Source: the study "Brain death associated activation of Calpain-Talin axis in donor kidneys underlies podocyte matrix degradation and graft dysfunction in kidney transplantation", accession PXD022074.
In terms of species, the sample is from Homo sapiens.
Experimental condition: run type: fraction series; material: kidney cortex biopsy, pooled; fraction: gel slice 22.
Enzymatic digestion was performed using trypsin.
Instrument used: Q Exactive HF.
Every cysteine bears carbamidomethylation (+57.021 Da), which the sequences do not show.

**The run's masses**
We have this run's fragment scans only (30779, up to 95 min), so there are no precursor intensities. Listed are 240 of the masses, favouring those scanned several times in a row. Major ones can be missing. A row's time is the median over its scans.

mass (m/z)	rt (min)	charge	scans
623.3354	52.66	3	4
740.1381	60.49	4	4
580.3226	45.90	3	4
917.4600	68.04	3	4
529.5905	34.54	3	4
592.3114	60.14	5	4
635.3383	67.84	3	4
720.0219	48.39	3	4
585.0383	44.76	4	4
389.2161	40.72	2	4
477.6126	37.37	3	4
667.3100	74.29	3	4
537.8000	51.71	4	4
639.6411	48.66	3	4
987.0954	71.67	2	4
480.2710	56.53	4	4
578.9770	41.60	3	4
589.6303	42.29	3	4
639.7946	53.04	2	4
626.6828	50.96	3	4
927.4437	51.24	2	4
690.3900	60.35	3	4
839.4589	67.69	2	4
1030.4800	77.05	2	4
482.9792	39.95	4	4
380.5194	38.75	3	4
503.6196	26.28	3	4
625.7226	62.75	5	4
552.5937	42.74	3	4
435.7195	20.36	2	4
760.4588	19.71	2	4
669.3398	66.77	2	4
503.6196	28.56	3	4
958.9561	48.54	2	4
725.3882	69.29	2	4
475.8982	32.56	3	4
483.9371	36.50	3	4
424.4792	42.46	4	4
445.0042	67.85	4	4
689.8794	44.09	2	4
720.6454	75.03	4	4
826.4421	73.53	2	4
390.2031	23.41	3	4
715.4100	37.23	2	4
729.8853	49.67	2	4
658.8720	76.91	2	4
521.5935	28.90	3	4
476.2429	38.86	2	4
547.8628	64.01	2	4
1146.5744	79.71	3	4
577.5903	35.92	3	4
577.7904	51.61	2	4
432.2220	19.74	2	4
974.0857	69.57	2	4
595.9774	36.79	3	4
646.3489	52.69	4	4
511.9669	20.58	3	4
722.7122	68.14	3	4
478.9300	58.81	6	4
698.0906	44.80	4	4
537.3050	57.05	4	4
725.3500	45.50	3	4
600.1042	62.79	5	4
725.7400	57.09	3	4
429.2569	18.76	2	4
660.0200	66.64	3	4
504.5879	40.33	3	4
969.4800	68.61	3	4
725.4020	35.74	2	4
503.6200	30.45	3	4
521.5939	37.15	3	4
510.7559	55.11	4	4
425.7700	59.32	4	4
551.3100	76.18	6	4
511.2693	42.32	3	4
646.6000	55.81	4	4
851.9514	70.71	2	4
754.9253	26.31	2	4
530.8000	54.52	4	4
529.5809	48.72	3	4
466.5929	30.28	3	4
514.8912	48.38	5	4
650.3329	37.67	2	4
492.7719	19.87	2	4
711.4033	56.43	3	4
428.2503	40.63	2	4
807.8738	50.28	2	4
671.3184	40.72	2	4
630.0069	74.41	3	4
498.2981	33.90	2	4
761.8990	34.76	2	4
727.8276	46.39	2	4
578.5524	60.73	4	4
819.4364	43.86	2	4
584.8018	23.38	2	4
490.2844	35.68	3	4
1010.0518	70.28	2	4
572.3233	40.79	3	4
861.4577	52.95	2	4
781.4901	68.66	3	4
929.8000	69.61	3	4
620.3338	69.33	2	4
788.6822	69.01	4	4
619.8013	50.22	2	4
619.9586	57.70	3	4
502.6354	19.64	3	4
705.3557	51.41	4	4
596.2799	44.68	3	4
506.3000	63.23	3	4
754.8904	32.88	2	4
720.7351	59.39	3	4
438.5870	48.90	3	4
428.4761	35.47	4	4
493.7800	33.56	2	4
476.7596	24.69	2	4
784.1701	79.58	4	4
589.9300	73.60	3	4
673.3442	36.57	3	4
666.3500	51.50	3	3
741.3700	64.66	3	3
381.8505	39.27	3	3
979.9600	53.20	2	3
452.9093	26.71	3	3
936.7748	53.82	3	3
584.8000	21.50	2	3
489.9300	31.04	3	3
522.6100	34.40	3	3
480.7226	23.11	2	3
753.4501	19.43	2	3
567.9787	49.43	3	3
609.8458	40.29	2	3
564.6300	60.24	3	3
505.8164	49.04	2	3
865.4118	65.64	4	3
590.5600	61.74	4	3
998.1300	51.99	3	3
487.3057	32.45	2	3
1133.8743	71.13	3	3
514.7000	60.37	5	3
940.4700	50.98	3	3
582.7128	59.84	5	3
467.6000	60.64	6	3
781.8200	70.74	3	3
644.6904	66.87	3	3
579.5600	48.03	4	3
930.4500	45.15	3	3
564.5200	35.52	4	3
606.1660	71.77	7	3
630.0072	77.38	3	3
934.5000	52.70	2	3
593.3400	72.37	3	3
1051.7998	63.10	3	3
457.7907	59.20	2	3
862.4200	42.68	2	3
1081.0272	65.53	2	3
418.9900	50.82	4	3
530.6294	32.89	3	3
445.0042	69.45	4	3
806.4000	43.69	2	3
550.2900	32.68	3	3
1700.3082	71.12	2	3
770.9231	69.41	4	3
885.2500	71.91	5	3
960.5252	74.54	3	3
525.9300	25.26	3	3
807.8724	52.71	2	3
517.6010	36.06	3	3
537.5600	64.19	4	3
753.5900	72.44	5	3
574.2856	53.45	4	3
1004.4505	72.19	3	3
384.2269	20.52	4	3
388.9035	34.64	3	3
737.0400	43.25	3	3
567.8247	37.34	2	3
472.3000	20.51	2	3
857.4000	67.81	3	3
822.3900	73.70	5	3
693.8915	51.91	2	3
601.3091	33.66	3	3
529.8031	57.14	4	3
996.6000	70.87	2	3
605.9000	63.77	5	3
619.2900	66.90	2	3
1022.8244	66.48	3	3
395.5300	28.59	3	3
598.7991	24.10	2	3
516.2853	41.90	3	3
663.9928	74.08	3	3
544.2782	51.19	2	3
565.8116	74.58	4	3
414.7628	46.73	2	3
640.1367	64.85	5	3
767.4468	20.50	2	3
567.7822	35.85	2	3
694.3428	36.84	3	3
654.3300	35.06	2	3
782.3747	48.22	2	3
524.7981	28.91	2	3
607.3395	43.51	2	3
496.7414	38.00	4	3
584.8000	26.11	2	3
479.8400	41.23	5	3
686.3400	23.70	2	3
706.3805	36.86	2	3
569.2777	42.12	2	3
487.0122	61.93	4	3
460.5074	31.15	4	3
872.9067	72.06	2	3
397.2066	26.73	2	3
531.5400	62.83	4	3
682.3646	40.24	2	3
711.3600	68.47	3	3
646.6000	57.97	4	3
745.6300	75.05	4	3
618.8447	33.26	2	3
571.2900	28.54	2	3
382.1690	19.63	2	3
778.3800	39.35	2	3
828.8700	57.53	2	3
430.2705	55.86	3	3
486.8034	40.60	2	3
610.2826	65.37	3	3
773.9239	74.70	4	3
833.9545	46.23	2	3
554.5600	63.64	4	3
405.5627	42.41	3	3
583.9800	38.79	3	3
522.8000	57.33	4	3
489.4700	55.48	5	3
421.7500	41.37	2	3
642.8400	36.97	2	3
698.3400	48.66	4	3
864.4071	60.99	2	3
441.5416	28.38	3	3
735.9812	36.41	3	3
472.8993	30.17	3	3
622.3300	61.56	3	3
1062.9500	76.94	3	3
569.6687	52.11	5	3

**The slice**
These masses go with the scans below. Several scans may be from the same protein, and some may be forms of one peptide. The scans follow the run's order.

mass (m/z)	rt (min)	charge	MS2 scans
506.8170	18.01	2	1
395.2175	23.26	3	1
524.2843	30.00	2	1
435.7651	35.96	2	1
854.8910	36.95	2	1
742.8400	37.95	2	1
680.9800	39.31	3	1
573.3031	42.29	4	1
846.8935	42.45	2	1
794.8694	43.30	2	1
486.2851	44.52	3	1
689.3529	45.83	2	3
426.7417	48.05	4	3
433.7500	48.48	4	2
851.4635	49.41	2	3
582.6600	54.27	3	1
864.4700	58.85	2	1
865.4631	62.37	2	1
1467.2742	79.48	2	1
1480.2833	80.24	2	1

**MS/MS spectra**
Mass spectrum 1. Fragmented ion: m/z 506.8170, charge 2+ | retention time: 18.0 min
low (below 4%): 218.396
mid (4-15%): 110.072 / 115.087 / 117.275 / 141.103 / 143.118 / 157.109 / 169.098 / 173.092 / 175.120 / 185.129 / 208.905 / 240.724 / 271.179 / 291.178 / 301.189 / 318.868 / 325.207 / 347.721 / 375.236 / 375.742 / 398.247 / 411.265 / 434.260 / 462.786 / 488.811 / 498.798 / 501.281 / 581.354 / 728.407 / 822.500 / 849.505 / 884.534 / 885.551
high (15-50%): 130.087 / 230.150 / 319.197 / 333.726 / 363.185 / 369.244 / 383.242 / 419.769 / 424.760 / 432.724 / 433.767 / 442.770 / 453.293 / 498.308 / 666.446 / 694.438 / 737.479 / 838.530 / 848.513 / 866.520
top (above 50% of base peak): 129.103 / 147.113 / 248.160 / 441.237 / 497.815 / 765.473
Peak annotations:
- 147.113: y1 +K
- 248.160: y2 +T
- 319.197: y3 +A
- 169.098: b2 +AP
- 453.293: b4 +RK
- 581.354: b5 +Q
- 291.178: b5^2+
- 694.438: b6 +L
- 347.721: b6^2+
- 765.473: b7 +A
- 383.242: b7^2+
- 866.520: b8 +T
- 433.767: b8^2+
- 129.103: y1-18
- 130.087: y1-17
- 230.150: y2-18
- 301.189: y3-18
- 462.786: y8-17^2+
- 848.513: b8-18
- 424.760: b8-18^2+
- 141.103: a2
- 666.446: a6
- 737.479: a7
- 838.530: a8
- 497.815: p-18^2+
- 498.308: p-17^2+
- 173.092: int. AT
- 185.129: int. LA
Proposed peptides: {"APRKQLATK": "99%"}

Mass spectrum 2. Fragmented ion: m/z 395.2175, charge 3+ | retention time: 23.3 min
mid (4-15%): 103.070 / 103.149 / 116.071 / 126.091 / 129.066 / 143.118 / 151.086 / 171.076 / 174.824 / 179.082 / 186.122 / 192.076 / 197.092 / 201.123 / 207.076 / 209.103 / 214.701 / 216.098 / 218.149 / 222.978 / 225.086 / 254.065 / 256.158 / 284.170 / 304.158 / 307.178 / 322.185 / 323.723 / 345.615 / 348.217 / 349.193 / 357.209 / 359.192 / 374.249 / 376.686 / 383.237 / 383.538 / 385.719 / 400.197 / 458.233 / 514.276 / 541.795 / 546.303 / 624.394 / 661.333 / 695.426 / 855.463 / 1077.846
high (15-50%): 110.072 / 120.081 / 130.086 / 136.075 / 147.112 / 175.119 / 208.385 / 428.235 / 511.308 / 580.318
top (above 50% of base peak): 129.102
Peak annotations:
- 175.119: y1 +R
- 374.249: y3 +AK
- 511.308: y4 +H
- 256.158: y4^2+
- 624.394: y5 +I
- 695.426: y6 +A
- 348.217: y6^2+
- 855.463: y7 +C
- 428.235: y7^2+
- 541.795: y9^2+ +NL
- 216.098: b2 +TN
- 322.185: int. AIH
- 110.072: imm. H
Proposed peptides: {"TNLCAIHAKR": "99%"}

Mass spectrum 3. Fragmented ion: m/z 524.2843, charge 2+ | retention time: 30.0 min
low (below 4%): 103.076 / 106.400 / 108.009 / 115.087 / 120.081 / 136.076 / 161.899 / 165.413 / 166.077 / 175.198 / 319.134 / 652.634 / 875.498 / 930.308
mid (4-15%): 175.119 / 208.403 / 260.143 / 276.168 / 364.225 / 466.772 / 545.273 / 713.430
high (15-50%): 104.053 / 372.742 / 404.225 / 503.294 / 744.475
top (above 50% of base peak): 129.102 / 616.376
Peak annotations:
- 175.119: y1 +R
- 276.168: y2 +T
- 404.225: y3 +Q
- 503.294: y4 +V
- 616.376: y5 +L
- 744.475: y6 +K
- 372.742: y6^2+
- 466.772: y8^2+ +GM
- 545.273: b5
- 364.225: y6-17^2+
- 260.143: int. MK
- 104.053: imm. M
Proposed peptides: {"DGMKLVQTR": "99%"}

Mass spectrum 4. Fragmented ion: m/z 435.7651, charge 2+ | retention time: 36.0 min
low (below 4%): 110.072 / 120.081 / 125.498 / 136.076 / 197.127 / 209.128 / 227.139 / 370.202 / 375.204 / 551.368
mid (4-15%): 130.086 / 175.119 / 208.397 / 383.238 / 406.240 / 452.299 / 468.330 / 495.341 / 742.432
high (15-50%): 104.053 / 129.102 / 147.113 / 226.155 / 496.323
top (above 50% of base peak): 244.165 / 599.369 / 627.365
Peak annotations:
- 147.113: y1 +K
- 244.165: y2 +P
- 375.204: y3 +M
- 383.238: b3 +[+26.0157]-RVT
- 496.323: b4 +I
- 627.365: b5 +M
- 129.102: y1-18
- 130.086: y1-17
- 226.155: y2-18
- 227.139: y2-17
- 468.330: a4
- 599.369: a5
- 104.053: imm. M
Proposed peptides: {"[+26.0157]-RVTIMPK": "80%", "other": "20%"}

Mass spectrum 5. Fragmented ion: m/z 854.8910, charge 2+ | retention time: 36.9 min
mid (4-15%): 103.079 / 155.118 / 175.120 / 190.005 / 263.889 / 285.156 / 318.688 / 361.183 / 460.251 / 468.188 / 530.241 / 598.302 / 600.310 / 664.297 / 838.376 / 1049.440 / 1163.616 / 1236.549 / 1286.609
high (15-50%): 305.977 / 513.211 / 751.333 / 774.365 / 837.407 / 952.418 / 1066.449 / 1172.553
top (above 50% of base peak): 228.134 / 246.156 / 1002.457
Peak annotations:
- 175.120: y1 +R
- 246.156: y2 +A
- 361.183: y3 +D
- 460.251: y4 +V
- 664.297: y6 +GM[+15.9949]
- 751.333: y7 +S
- 838.376: y8 +S
- 952.418: y9 +N
- 1066.449: y10 +N
- 1236.549: y12 +GI
- 228.134: b2 +IN
- 530.241: b5 +MNG
- 600.310: y6-64
- 1002.457: y10-64
- 1049.440: y10-17
- 1286.609: y13-64
- 513.211: b5-17
- 285.156: int. NGI
Proposed peptides: {"INMNGINNSSGM[+15.9949]VDAR": "99%"}

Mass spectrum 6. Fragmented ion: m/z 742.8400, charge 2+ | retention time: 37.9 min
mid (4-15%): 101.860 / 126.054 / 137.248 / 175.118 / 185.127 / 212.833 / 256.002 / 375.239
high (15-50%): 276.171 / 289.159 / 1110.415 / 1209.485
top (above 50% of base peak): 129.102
Peak annotations:
- 175.118: y1 +R
- 289.159: y2 +N
- 1110.415: y9
- 1209.485: y10 +V
- 276.171: b2 +FK
- 375.239: b3 +V
Proposed peptides: {"FKVGEEFDEDNR": "90%"}

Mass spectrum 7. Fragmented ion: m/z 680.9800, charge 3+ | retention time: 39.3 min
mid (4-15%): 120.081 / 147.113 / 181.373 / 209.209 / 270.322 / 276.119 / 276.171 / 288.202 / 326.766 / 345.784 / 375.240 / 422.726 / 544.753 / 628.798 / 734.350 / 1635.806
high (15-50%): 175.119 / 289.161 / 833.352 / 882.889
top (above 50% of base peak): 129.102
Peak annotations:
- 175.119: y1 +R
- 289.161: y2 +N
- 422.726: y7^2+
- 544.753: y9^2+ +ED
- 833.352: y14^2+
- 882.889: y15^2+ +V
- 276.171: b2 +FK
- 375.240: b3 +V
- 120.081: imm. F
Proposed peptides: {"FKVGEEFDEDNRGLDNR via the M+1 peak": "90%"}

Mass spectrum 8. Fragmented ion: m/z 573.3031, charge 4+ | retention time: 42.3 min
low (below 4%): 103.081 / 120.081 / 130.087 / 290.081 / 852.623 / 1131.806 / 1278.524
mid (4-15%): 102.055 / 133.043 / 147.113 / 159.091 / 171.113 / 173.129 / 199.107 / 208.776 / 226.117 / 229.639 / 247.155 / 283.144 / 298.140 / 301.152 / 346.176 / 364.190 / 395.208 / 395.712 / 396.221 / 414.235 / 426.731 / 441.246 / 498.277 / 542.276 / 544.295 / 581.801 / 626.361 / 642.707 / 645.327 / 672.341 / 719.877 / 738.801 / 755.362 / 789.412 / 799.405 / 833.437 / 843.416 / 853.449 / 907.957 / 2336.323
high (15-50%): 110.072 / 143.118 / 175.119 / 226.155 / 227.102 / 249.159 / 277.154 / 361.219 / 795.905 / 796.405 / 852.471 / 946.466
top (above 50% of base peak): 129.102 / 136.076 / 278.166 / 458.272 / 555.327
Peak annotations:
- 175.119: y1 +R
- 361.219: y3 +SV
- 458.272: y4 +P
- 229.639: y4^2+
- 555.327: y5 +P
- 278.166: y5^2+
- 626.361: y6 +A
- 852.471: y8 +PE
- 426.731: y8^2+
- 414.235: y11^3+ +PKY
- 843.416: y15^2+
- 277.154: b2 +IY
- 364.190: b3 +S
- 719.877: b12^2+
- 441.246: y4-17
- 346.176: b3-18
- 907.957: b16-18^2+
- 249.159: a2
- 199.107: int. PE-28
- 226.155: int. PK
- 227.102: int. PE
- 290.081: int. EC
- 298.140: int. PEA
- 102.055: imm. E
- 133.043: imm. C(cam)
- 136.076: imm. Y
Proposed peptides: {"IYSLKVECGPKYPEAPPSVR": "99%"}

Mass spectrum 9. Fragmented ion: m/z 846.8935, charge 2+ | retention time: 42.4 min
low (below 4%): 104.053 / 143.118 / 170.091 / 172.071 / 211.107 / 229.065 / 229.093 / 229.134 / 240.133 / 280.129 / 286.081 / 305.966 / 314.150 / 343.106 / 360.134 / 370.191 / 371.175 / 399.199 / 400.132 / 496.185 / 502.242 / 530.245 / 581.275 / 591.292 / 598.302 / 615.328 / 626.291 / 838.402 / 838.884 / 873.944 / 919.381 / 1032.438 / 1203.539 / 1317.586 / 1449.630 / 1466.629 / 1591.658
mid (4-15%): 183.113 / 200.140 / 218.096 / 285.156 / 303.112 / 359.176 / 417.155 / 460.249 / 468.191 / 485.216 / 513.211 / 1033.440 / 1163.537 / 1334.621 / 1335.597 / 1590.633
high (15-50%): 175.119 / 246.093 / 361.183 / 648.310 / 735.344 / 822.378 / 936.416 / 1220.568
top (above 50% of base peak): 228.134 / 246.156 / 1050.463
Compared with scan 5, the neutral mass is about 15.99 Da lighter. The peaks in common include scan 5's b2, b5, y1, y2, y3 and y4. Shifted by that mass: scan 5's y6 to 648.310, y7 to 735.344, y8 to 822.378, y9 to 936.416, y10 to 1050.463.
Peak annotations:
- 175.119: y1 +R
- 246.156: y2 +A
- 361.183: y3 +D
- 460.249: y4 +V
- 591.292: y5 +M
- 648.310: y6 +G
- 735.344: y7 +S
- 822.378: y8 +S
- 936.416: y9 +N
- 1050.463: y10 +N
- 1163.537: y11 +I
- 1220.568: y12 +G
- 1334.621: y13 +N
- 228.134: b2 +IN
- 359.176: b3 +M
- 530.245: b5 +NG
- 1033.440: y10-17
- 1203.539: y12-17
- 1317.586: y13-17
- 211.107: b2-17
- 513.211: b5-17
- 626.291: b6-17
- 200.140: a2
- 502.242: a5
- 172.071: int. NG
- 218.096: int. NM-28
- 229.093: int. NN
- 246.093: int. NM
- 285.156: int. NGI
- 303.112: int. MNG
- 360.134: int. NMN
- 399.199: int. NGIN
- 417.155: int. NMNG
- 104.053: imm. M
Proposed peptides: {"INMNGINNSSGMVDAR": "99%"}

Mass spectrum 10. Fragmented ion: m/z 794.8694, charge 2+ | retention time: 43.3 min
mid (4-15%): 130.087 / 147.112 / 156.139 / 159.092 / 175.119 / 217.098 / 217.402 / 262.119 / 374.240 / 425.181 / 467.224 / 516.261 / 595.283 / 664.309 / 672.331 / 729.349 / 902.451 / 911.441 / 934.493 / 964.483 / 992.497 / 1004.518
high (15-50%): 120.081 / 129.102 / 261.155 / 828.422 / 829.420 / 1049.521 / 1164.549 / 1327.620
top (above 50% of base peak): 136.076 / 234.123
Peak annotations:
- 175.119: y1 +R
- 467.224: y3 +YE
- 934.493: y7
- 1049.521: y8 +S[+27.9949]
- 1164.549: y9 +D
- 1327.620: y10 +Y
- 664.309: y10^2+
- 262.119: b2 +NF
- 425.181: b3 +Y
- 516.261: y8-18^2+
- 234.123: a2
- 120.081: imm. F
- 136.076: imm. Y
Proposed peptides: {"NFYDS[+27.9949]PEKIYER": "90%"}

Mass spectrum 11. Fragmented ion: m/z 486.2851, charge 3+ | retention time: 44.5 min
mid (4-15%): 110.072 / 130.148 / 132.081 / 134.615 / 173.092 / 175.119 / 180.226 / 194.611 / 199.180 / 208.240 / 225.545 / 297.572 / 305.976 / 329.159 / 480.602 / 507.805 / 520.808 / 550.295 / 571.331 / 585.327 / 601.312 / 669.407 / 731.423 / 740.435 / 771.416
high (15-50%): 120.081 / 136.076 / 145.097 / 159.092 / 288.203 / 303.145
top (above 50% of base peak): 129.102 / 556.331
Peak annotations:
- 175.119: y1 +R
- 288.203: y2 +I
- 507.805: y9^2+
- 556.331: y10^2+ +P
- 601.312: b5
- 771.416: b7 +VA
- 520.808: b9^2+ +LR
- 585.327: b10^2+ +E
- 669.407: y5-17
- 740.435: y6-17
- 329.159: b2-17
- 480.602: p-17^3+
- 136.076: imm. Y
Proposed peptides: {"[+26.0157]-YRPGTVALREIR": "80%", "other": "20%"}

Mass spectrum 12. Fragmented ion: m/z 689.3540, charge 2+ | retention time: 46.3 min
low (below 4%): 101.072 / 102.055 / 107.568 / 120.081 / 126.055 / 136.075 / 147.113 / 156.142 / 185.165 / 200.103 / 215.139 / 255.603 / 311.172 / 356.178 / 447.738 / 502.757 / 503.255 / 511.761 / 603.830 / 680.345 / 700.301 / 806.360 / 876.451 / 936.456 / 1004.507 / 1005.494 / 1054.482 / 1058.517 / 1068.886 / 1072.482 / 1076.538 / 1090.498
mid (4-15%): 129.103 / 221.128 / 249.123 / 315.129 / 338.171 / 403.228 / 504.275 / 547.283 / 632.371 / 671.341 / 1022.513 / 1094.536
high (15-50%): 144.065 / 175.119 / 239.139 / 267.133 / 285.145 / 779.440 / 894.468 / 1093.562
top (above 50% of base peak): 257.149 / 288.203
Peak annotations:
- 175.119: y1 +R
- 288.203: y2 +L
- 403.228: y3 +D
- 504.275: y4 +T
- 632.371: y5 +K
- 779.440: y6 +F
- 894.468: y7 +D
- 447.738: y7^2+
- 1022.513: y8 +Q
- 511.761: y8^2+
- 1093.562: y9 +A
- 547.283: y9^2+
- 603.830: y10^2+ +I
- 285.145: b2 +[+42.0106]-EI
- 356.178: b3 +A
- 1090.498: b9
- 876.451: y7-18
- 1004.507: y8-18
- 1005.494: y8-17
- 502.757: y8-18^2+
- 503.255: y8-17^2+
- 1076.538: y9-17
- 267.133: b2-18
- 338.171: b3-18
- 1072.482: b9-18
- 144.065: a1
- 257.149: a2
- 680.345: p-18^2+
- 200.103: int. AQ
- 315.129: int. AQD
- 101.072: imm. Q
- 102.055: imm. E
- 120.081: imm. F
Proposed peptides: {"[+42.0106]-EIAQDFKTDLR": "70%", "other": "30%"}

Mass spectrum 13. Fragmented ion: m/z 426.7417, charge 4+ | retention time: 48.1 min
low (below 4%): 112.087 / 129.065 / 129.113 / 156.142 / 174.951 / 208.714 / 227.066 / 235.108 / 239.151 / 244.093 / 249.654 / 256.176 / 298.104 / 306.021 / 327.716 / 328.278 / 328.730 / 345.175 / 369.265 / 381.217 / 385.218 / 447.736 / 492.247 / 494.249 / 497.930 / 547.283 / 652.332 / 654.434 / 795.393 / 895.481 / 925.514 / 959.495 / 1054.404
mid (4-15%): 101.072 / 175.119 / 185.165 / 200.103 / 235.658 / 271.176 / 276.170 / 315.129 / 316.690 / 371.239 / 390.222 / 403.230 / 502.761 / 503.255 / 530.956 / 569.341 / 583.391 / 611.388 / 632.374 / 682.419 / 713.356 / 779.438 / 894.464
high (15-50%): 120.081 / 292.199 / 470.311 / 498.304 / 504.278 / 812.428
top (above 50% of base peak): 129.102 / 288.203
Peak annotations:
- 175.119: y1 +R
- 288.203: y2 +L
- 403.230: y3 +D
- 504.278: y4 +T
- 632.374: y5 +K
- 316.690: y5^2+
- 779.438: y6 +F
- 390.222: y6^2+
- 894.464: y7 +D
- 447.736: y7^2+
- 547.283: y9^2+ +AQ
- 497.930: y12^3+ +REI
- 530.956: y13^3+ +V
- 369.265: b3 +LVR
- 498.304: b4 +E
- 249.654: b4^2+
- 611.388: b5 +I
- 682.419: b6 +A
- 925.514: b8 +QD
- 271.176: y2-17
- 385.218: y3-18
- 381.217: y6-18^2+
- 502.761: y8-18^2+
- 503.255: y8-17^2+
- 185.165: a2
- 470.311: a4
- 583.391: a5
- 654.434: a6
- 200.103: int. AQ
- 244.093: int. QD
- 256.176: int. VR
- 276.170: int. FK
- 315.129: int. AQD
- 345.175: int. KTD
- 492.247: int. DFKT
- 101.072: imm. Q
- 112.087: imm. R-17
- 120.081: imm. F
- 129.113: imm. R
Proposed peptides: {"LVREIAQDFKTDLR": "99%"}

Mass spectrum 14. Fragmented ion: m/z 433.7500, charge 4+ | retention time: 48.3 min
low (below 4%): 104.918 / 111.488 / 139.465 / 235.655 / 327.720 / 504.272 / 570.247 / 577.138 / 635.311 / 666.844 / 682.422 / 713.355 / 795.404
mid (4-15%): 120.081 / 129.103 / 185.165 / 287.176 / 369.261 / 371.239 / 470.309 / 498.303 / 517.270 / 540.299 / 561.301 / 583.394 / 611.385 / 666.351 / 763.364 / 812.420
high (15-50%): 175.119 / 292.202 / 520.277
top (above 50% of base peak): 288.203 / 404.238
Compared with scan 13, the neutral mass is about 28.03 Da heavier. Shared peaks include scan 13's b3, b4, b5, b6, y1, y2 and y4. Shifted by that mass, divided by the ion's charge: scan 13's y6^2+ to 404.238, y9^2+ to 561.301, y13^3+ to 540.299.
Peak annotations:
- 175.119: y1 +R
- 288.203: y2 +L
- 504.272: y4 +TD
- 404.238: y6^2+ +FK[+28.0313]
- 561.301: y9^2+ +AQD
- 540.299: y13^3+
- 369.261: b3 +LVR
- 498.303: b4 +E
- 611.385: b5 +I
- 682.422: b6 +A
- 517.270: y8-17^2+
- 185.165: a2
- 470.309: a4
- 583.394: a5
- 520.277: int. DFK[+28.0313]T
- 120.081: imm. F
Proposed peptides: {"LVREIAQDFK[+28.0313]TDLR": "85%", "other": "15%"}

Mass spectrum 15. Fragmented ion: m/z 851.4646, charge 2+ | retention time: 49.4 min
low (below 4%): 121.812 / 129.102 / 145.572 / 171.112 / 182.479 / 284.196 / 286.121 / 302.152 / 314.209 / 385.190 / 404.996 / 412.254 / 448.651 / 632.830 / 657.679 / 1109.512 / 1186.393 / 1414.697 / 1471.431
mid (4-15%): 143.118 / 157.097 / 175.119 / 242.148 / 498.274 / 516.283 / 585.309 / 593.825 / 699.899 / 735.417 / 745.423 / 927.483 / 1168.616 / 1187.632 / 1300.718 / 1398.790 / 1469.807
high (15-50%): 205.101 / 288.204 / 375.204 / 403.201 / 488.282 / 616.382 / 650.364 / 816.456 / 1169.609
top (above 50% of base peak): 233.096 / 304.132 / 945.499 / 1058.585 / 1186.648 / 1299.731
Peak annotations:
- 175.119: y1 +R
- 288.204: y2 +L
- 488.282: y4 +AE
- 616.382: y5 +K
- 745.423: y6 +E
- 816.456: y7 +A
- 945.499: y8 +E
- 1058.585: y9 +I
- 1186.648: y10 +Q
- 593.825: y10^2+
- 1299.731: y11 +L
- 650.364: y11^2+
- 1398.790: y12 +V
- 699.899: y12^2+
- 1469.807: y13 +A
- 735.417: y13^2+
- 233.096: b2 +TM
- 304.132: b3 +A
- 403.201: b4 +V
- 516.283: b5 +L
- 927.483: y8-18
- 1168.616: y10-18
- 1169.609: y10-17
- 585.309: y10-17^2+
- 286.121: b3-18
- 385.190: b4-18
- 498.274: b5-18
- 205.101: a2
- 375.204: a4
- 143.118: int. AV-28
- 171.112: int. AV
- 242.148: int. LQ
- 284.196: int. AVL
- 302.152: int. MAV
- 412.254: int. AVLQ
Proposed peptides: {"TMAVLQIEAEKAELR": "99%"}

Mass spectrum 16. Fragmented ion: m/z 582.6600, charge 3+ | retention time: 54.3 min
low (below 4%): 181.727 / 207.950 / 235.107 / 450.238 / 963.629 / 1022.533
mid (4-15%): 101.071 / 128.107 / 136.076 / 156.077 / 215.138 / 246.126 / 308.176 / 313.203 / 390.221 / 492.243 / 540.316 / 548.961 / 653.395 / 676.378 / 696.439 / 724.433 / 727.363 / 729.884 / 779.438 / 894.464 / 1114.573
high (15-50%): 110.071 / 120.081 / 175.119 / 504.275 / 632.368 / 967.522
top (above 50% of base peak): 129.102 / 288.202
Compared with scan 13, the neutral mass is about 42.02 Da heavier. Recurring here: scan 13's y1, y2, y4, y5, y6, y6^2+ and y7. Shifted by that mass: scan 13's b4 to 540.316, b5 to 653.395, b6 to 724.433, b8 to 967.522.
Peak annotations:
- 175.119: y1 +R
- 288.202: y2 +L
- 504.275: y4 +TD
- 632.368: y5 +K
- 779.438: y6 +F
- 390.221: y6^2+
- 894.464: y7 +D
- 1022.533: y8 +Q
- 540.316: b4
- 653.395: b5 +I
- 724.433: b6 +A
- 967.522: b8 +QD
- 1114.573: b9 +F
- 729.884: b12^2+ +KTD
- 308.176: y5-17^2+
- 128.107: a1
- 696.439: a6
- 492.243: int. DFKT
- 101.071: imm. Q
- 120.081: imm. F
Proposed peptides: {"[+42.0106]-LVREIAQDFKTDLR": "85%", "other": "15%"}

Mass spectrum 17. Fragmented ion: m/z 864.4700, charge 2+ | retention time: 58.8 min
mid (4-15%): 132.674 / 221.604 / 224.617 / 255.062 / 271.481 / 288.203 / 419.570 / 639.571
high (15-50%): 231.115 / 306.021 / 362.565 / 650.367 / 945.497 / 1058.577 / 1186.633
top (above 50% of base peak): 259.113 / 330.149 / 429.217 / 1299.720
Relative to scan 15, this peptide measures about 26.01 Da heavier. Recurring here: that scan's y2, y8, y9, y10, y11 and y11^2+. Shifted by that mass: that scan's b2 to 259.113, b3 to 330.149, b4 to 429.217.
Peak annotations:
- 288.203: y2 +LR
- 945.497: y8
- 1058.577: y9 +I
- 1186.633: y10 +Q
- 1299.720: y11 +L
- 650.367: y11^2+
- 259.113: b2 +[+26.0157]-TM
- 330.149: b3 +A
- 429.217: b4 +V
- 231.115: a2
Proposed peptides: {"[+26.0157]-TMAVLQIEAEKAELR": "85%", "other": "15%"}

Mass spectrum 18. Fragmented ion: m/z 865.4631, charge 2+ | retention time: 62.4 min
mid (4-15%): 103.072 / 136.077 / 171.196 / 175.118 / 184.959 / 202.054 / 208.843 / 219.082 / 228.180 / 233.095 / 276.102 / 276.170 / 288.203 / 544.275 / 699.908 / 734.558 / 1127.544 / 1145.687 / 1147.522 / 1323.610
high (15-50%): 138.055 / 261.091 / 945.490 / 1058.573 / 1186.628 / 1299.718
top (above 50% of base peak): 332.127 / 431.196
Compared with scan 15, the neutral mass is about 28.00 Da heavier. Recurring here: scan 15's y1, y2, y8, y9, y10, y11 and y12^2+. Moved by the same mass: scan 15's b2 to 261.091, b3 to 332.127, b4 to 431.196, b5 to 544.275.
Peak annotations:
- 175.118: y1 +R
- 288.203: y2 +L
- 945.490: y8
- 1058.573: y9 +I
- 1186.628: y10 +Q
- 1299.718: y11 +L
- 699.908: y12^2+ +V
- 261.091: b2 +[+27.9949]-TM
- 332.127: b3 +A
- 431.196: b4 +V
- 544.275: b5 +L
- 233.095: a2
Proposed peptides: {"[+27.9949]-TMAVLQIEAEKAELR": "70%", "T[+27.9949]MAVLQIEAEKAELR": "20%"}

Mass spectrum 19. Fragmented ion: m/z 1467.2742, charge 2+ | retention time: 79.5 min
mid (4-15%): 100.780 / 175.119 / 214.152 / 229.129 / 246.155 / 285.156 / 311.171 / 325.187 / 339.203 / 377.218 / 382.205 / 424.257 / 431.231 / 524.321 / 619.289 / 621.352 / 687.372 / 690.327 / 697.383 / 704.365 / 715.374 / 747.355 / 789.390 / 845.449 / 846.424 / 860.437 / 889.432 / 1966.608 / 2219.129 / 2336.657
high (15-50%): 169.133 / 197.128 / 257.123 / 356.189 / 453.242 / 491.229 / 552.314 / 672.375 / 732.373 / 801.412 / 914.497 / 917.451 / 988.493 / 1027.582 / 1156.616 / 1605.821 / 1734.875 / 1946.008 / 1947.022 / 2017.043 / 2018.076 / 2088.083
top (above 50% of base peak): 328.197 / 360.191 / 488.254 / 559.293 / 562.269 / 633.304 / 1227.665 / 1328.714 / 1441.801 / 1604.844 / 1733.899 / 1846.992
Peak annotations:
- 175.119: y1 +R
- 246.155: y2 +A
- 431.231: y4 +NA
- 488.254: y5 +G
- 559.293: y6 +A
- 672.375: y7 +L
- 801.412: y8 +E
- 914.497: y9 +L
- 1027.582: y10 +I
- 1156.616: y11 +E
- 1227.665: y12 +A
- 1328.714: y13 +T
- 1441.801: y14 +L
- 1604.844: y15 +Y
- 1733.899: y16 +E
- 1846.992: y17 +L
- 285.156: b4
- 356.189: b5 +A
- 453.242: b6 +P
- 552.314: b7 +V
- 715.374: b8 +Y
- 846.424: b9 +M
- 917.451: b10 +A
- 988.493: b11 +A
- 1605.821: b16
- 229.129: y2-17
- 328.197: a5
- 524.321: a7
- 169.133: int. PV-28
- 197.128: int. PV
- 257.123: int. NAA
- 325.187: int. GAPV
- 360.191: int. PVY
- 491.229: int. PVYM
- 562.269: int. PVYMA
- 633.304: int. PVYMAA
Proposed peptides: {"VGAGAPVYMAAVLEYLTAEILELAGNAAR": "99%"}

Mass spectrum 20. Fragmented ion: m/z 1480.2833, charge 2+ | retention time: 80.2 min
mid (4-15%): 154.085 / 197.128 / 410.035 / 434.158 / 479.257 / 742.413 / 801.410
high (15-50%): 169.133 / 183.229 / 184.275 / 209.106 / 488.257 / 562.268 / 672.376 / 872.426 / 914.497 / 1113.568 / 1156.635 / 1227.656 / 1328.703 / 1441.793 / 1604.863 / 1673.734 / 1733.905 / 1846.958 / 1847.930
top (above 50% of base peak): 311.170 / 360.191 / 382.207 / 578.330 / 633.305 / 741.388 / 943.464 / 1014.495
Against scan 19, the neutral mass is about 26.02 Da heavier. Recurring here: scan 19's y9, y11, y12, y13, y14, y15, y16 and y17. Shifted by that mass: scan 19's b4 to 311.170, b5 to 382.207, b6 to 479.257, b7 to 578.330, b8 to 741.388.
Peak annotations:
- 488.257: y5
- 672.376: y7 +LA
- 801.410: y8 +E
- 914.497: y9 +L
- 1156.635: y11 +EI
- 1227.656: y12 +A
- 1328.703: y13 +T
- 1441.793: y14 +L
- 1604.863: y15 +Y
- 1733.905: y16 +E
- 1846.958: y17 +L
- 311.170: b4
- 382.207: b5 +A
- 479.257: b6 +P
- 578.330: b7 +V
- 741.388: b8 +Y
- 872.426: b9 +M
- 943.464: b10 +A
- 1014.495: b11 +A
- 1113.568: b12 +V
- 169.133: int. PV-28
- 197.128: int. PV
- 360.191: int. PVY
- 562.268: int. PVYMA
- 633.305: int. PVYMAA
Proposed peptides: {"[+26.0157]-VGAGAPVYMAAVLEYLTAEILELAGNAAR": "90%"}

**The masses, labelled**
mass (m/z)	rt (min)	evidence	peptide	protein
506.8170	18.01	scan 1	APRKQLATK	H3-3A (or a close relative)
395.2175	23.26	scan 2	TNLCAIHAKR	H3-3A (or a close relative)
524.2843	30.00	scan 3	DGMKLVQTR	GSTA1 (or a close relative)
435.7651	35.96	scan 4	[+26.0157]-RVTIMPK (uncertain)	H3-3A (or a close relative), if the peptide is right
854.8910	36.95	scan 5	INMNGINNSSGM[+15.9949]VDAR	UBE2V2
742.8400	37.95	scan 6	FKVGEEFDEDNR	RBP7
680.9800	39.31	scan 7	FKVGEEFDEDNRGLDNR via the M+1 peak	RBP7
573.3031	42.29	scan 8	IYSLKVECGPKYPEAPPSVR	UBE2V2
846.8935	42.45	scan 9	INMNGINNSSGMVDAR	UBE2V2
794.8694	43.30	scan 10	NFYDS[+27.9949]PEKIYER	NDUFB5
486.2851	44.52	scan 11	[+26.0157]-YRPGTVALREIR (uncertain)	H3-3A (or a close relative), if the peptide is right
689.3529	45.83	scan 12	[+42.0106]-EIAQDFKTDLR (uncertain)	H3-3A (or a close relative), if the peptide is right
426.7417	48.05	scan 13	LVREIAQDFKTDLR	H3-3A (or a close relative)
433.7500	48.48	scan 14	LVREIAQDFK[+28.0313]TDLR	H3-3A (or a close relative)
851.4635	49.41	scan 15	TMAVLQIEAEKAELR	NDUFB5
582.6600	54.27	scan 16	[+42.0106]-LVREIAQDFKTDLR	H3-3A (or a close relative)
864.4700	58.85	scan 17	[+26.0157]-TMAVLQIEAEKAELR	NDUFB5
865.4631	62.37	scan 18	[+27.9949]-TMAVLQIEAEKAELR (site uncertain)	NDUFB5
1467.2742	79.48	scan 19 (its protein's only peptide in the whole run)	VGAGAPVYMAAVLEYLTAEILELAGNAAR	H2AC18 (or a close relative) (rests on one peptide)
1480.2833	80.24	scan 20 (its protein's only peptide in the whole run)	[+26.0157]-VGAGAPVYMAAVLEYLTAEILELAGNAAR	H2AC18 (or a close relative) (rests on one peptide)

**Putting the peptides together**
- Scans 1, 2, 13, 14 and 16: 3 peptides of Histone H3.3 (H3-3A, P84243). These scans cover residues 16-24, 71-84 and 108-117 of its 136 residues. Each could also come from a close relative. Scans 4, 11 and 12 may belong here too.
- Scans 5, 8 and 9: 2 peptides of Ubiquitin-conjugating enzyme E2 variant 2 (UBE2V2, Q15819). These scans cover residues 62-81 and 86-101 of its 145 residues.
- Scans 6 and 7: 2 peptides of Retinoid-binding protein 7 (RBP7, Q96R05). These scans cover residues 65-81 of its 134 residues.
- Scans 10, 15, 17 and 18: 2 peptides of NADH dehydrogenase [ubiquinone] 1 beta subcomplex subunit 5, mitochondrial (NDUFB5, O43674). These scans cover residues 124-150 of its 189 residues.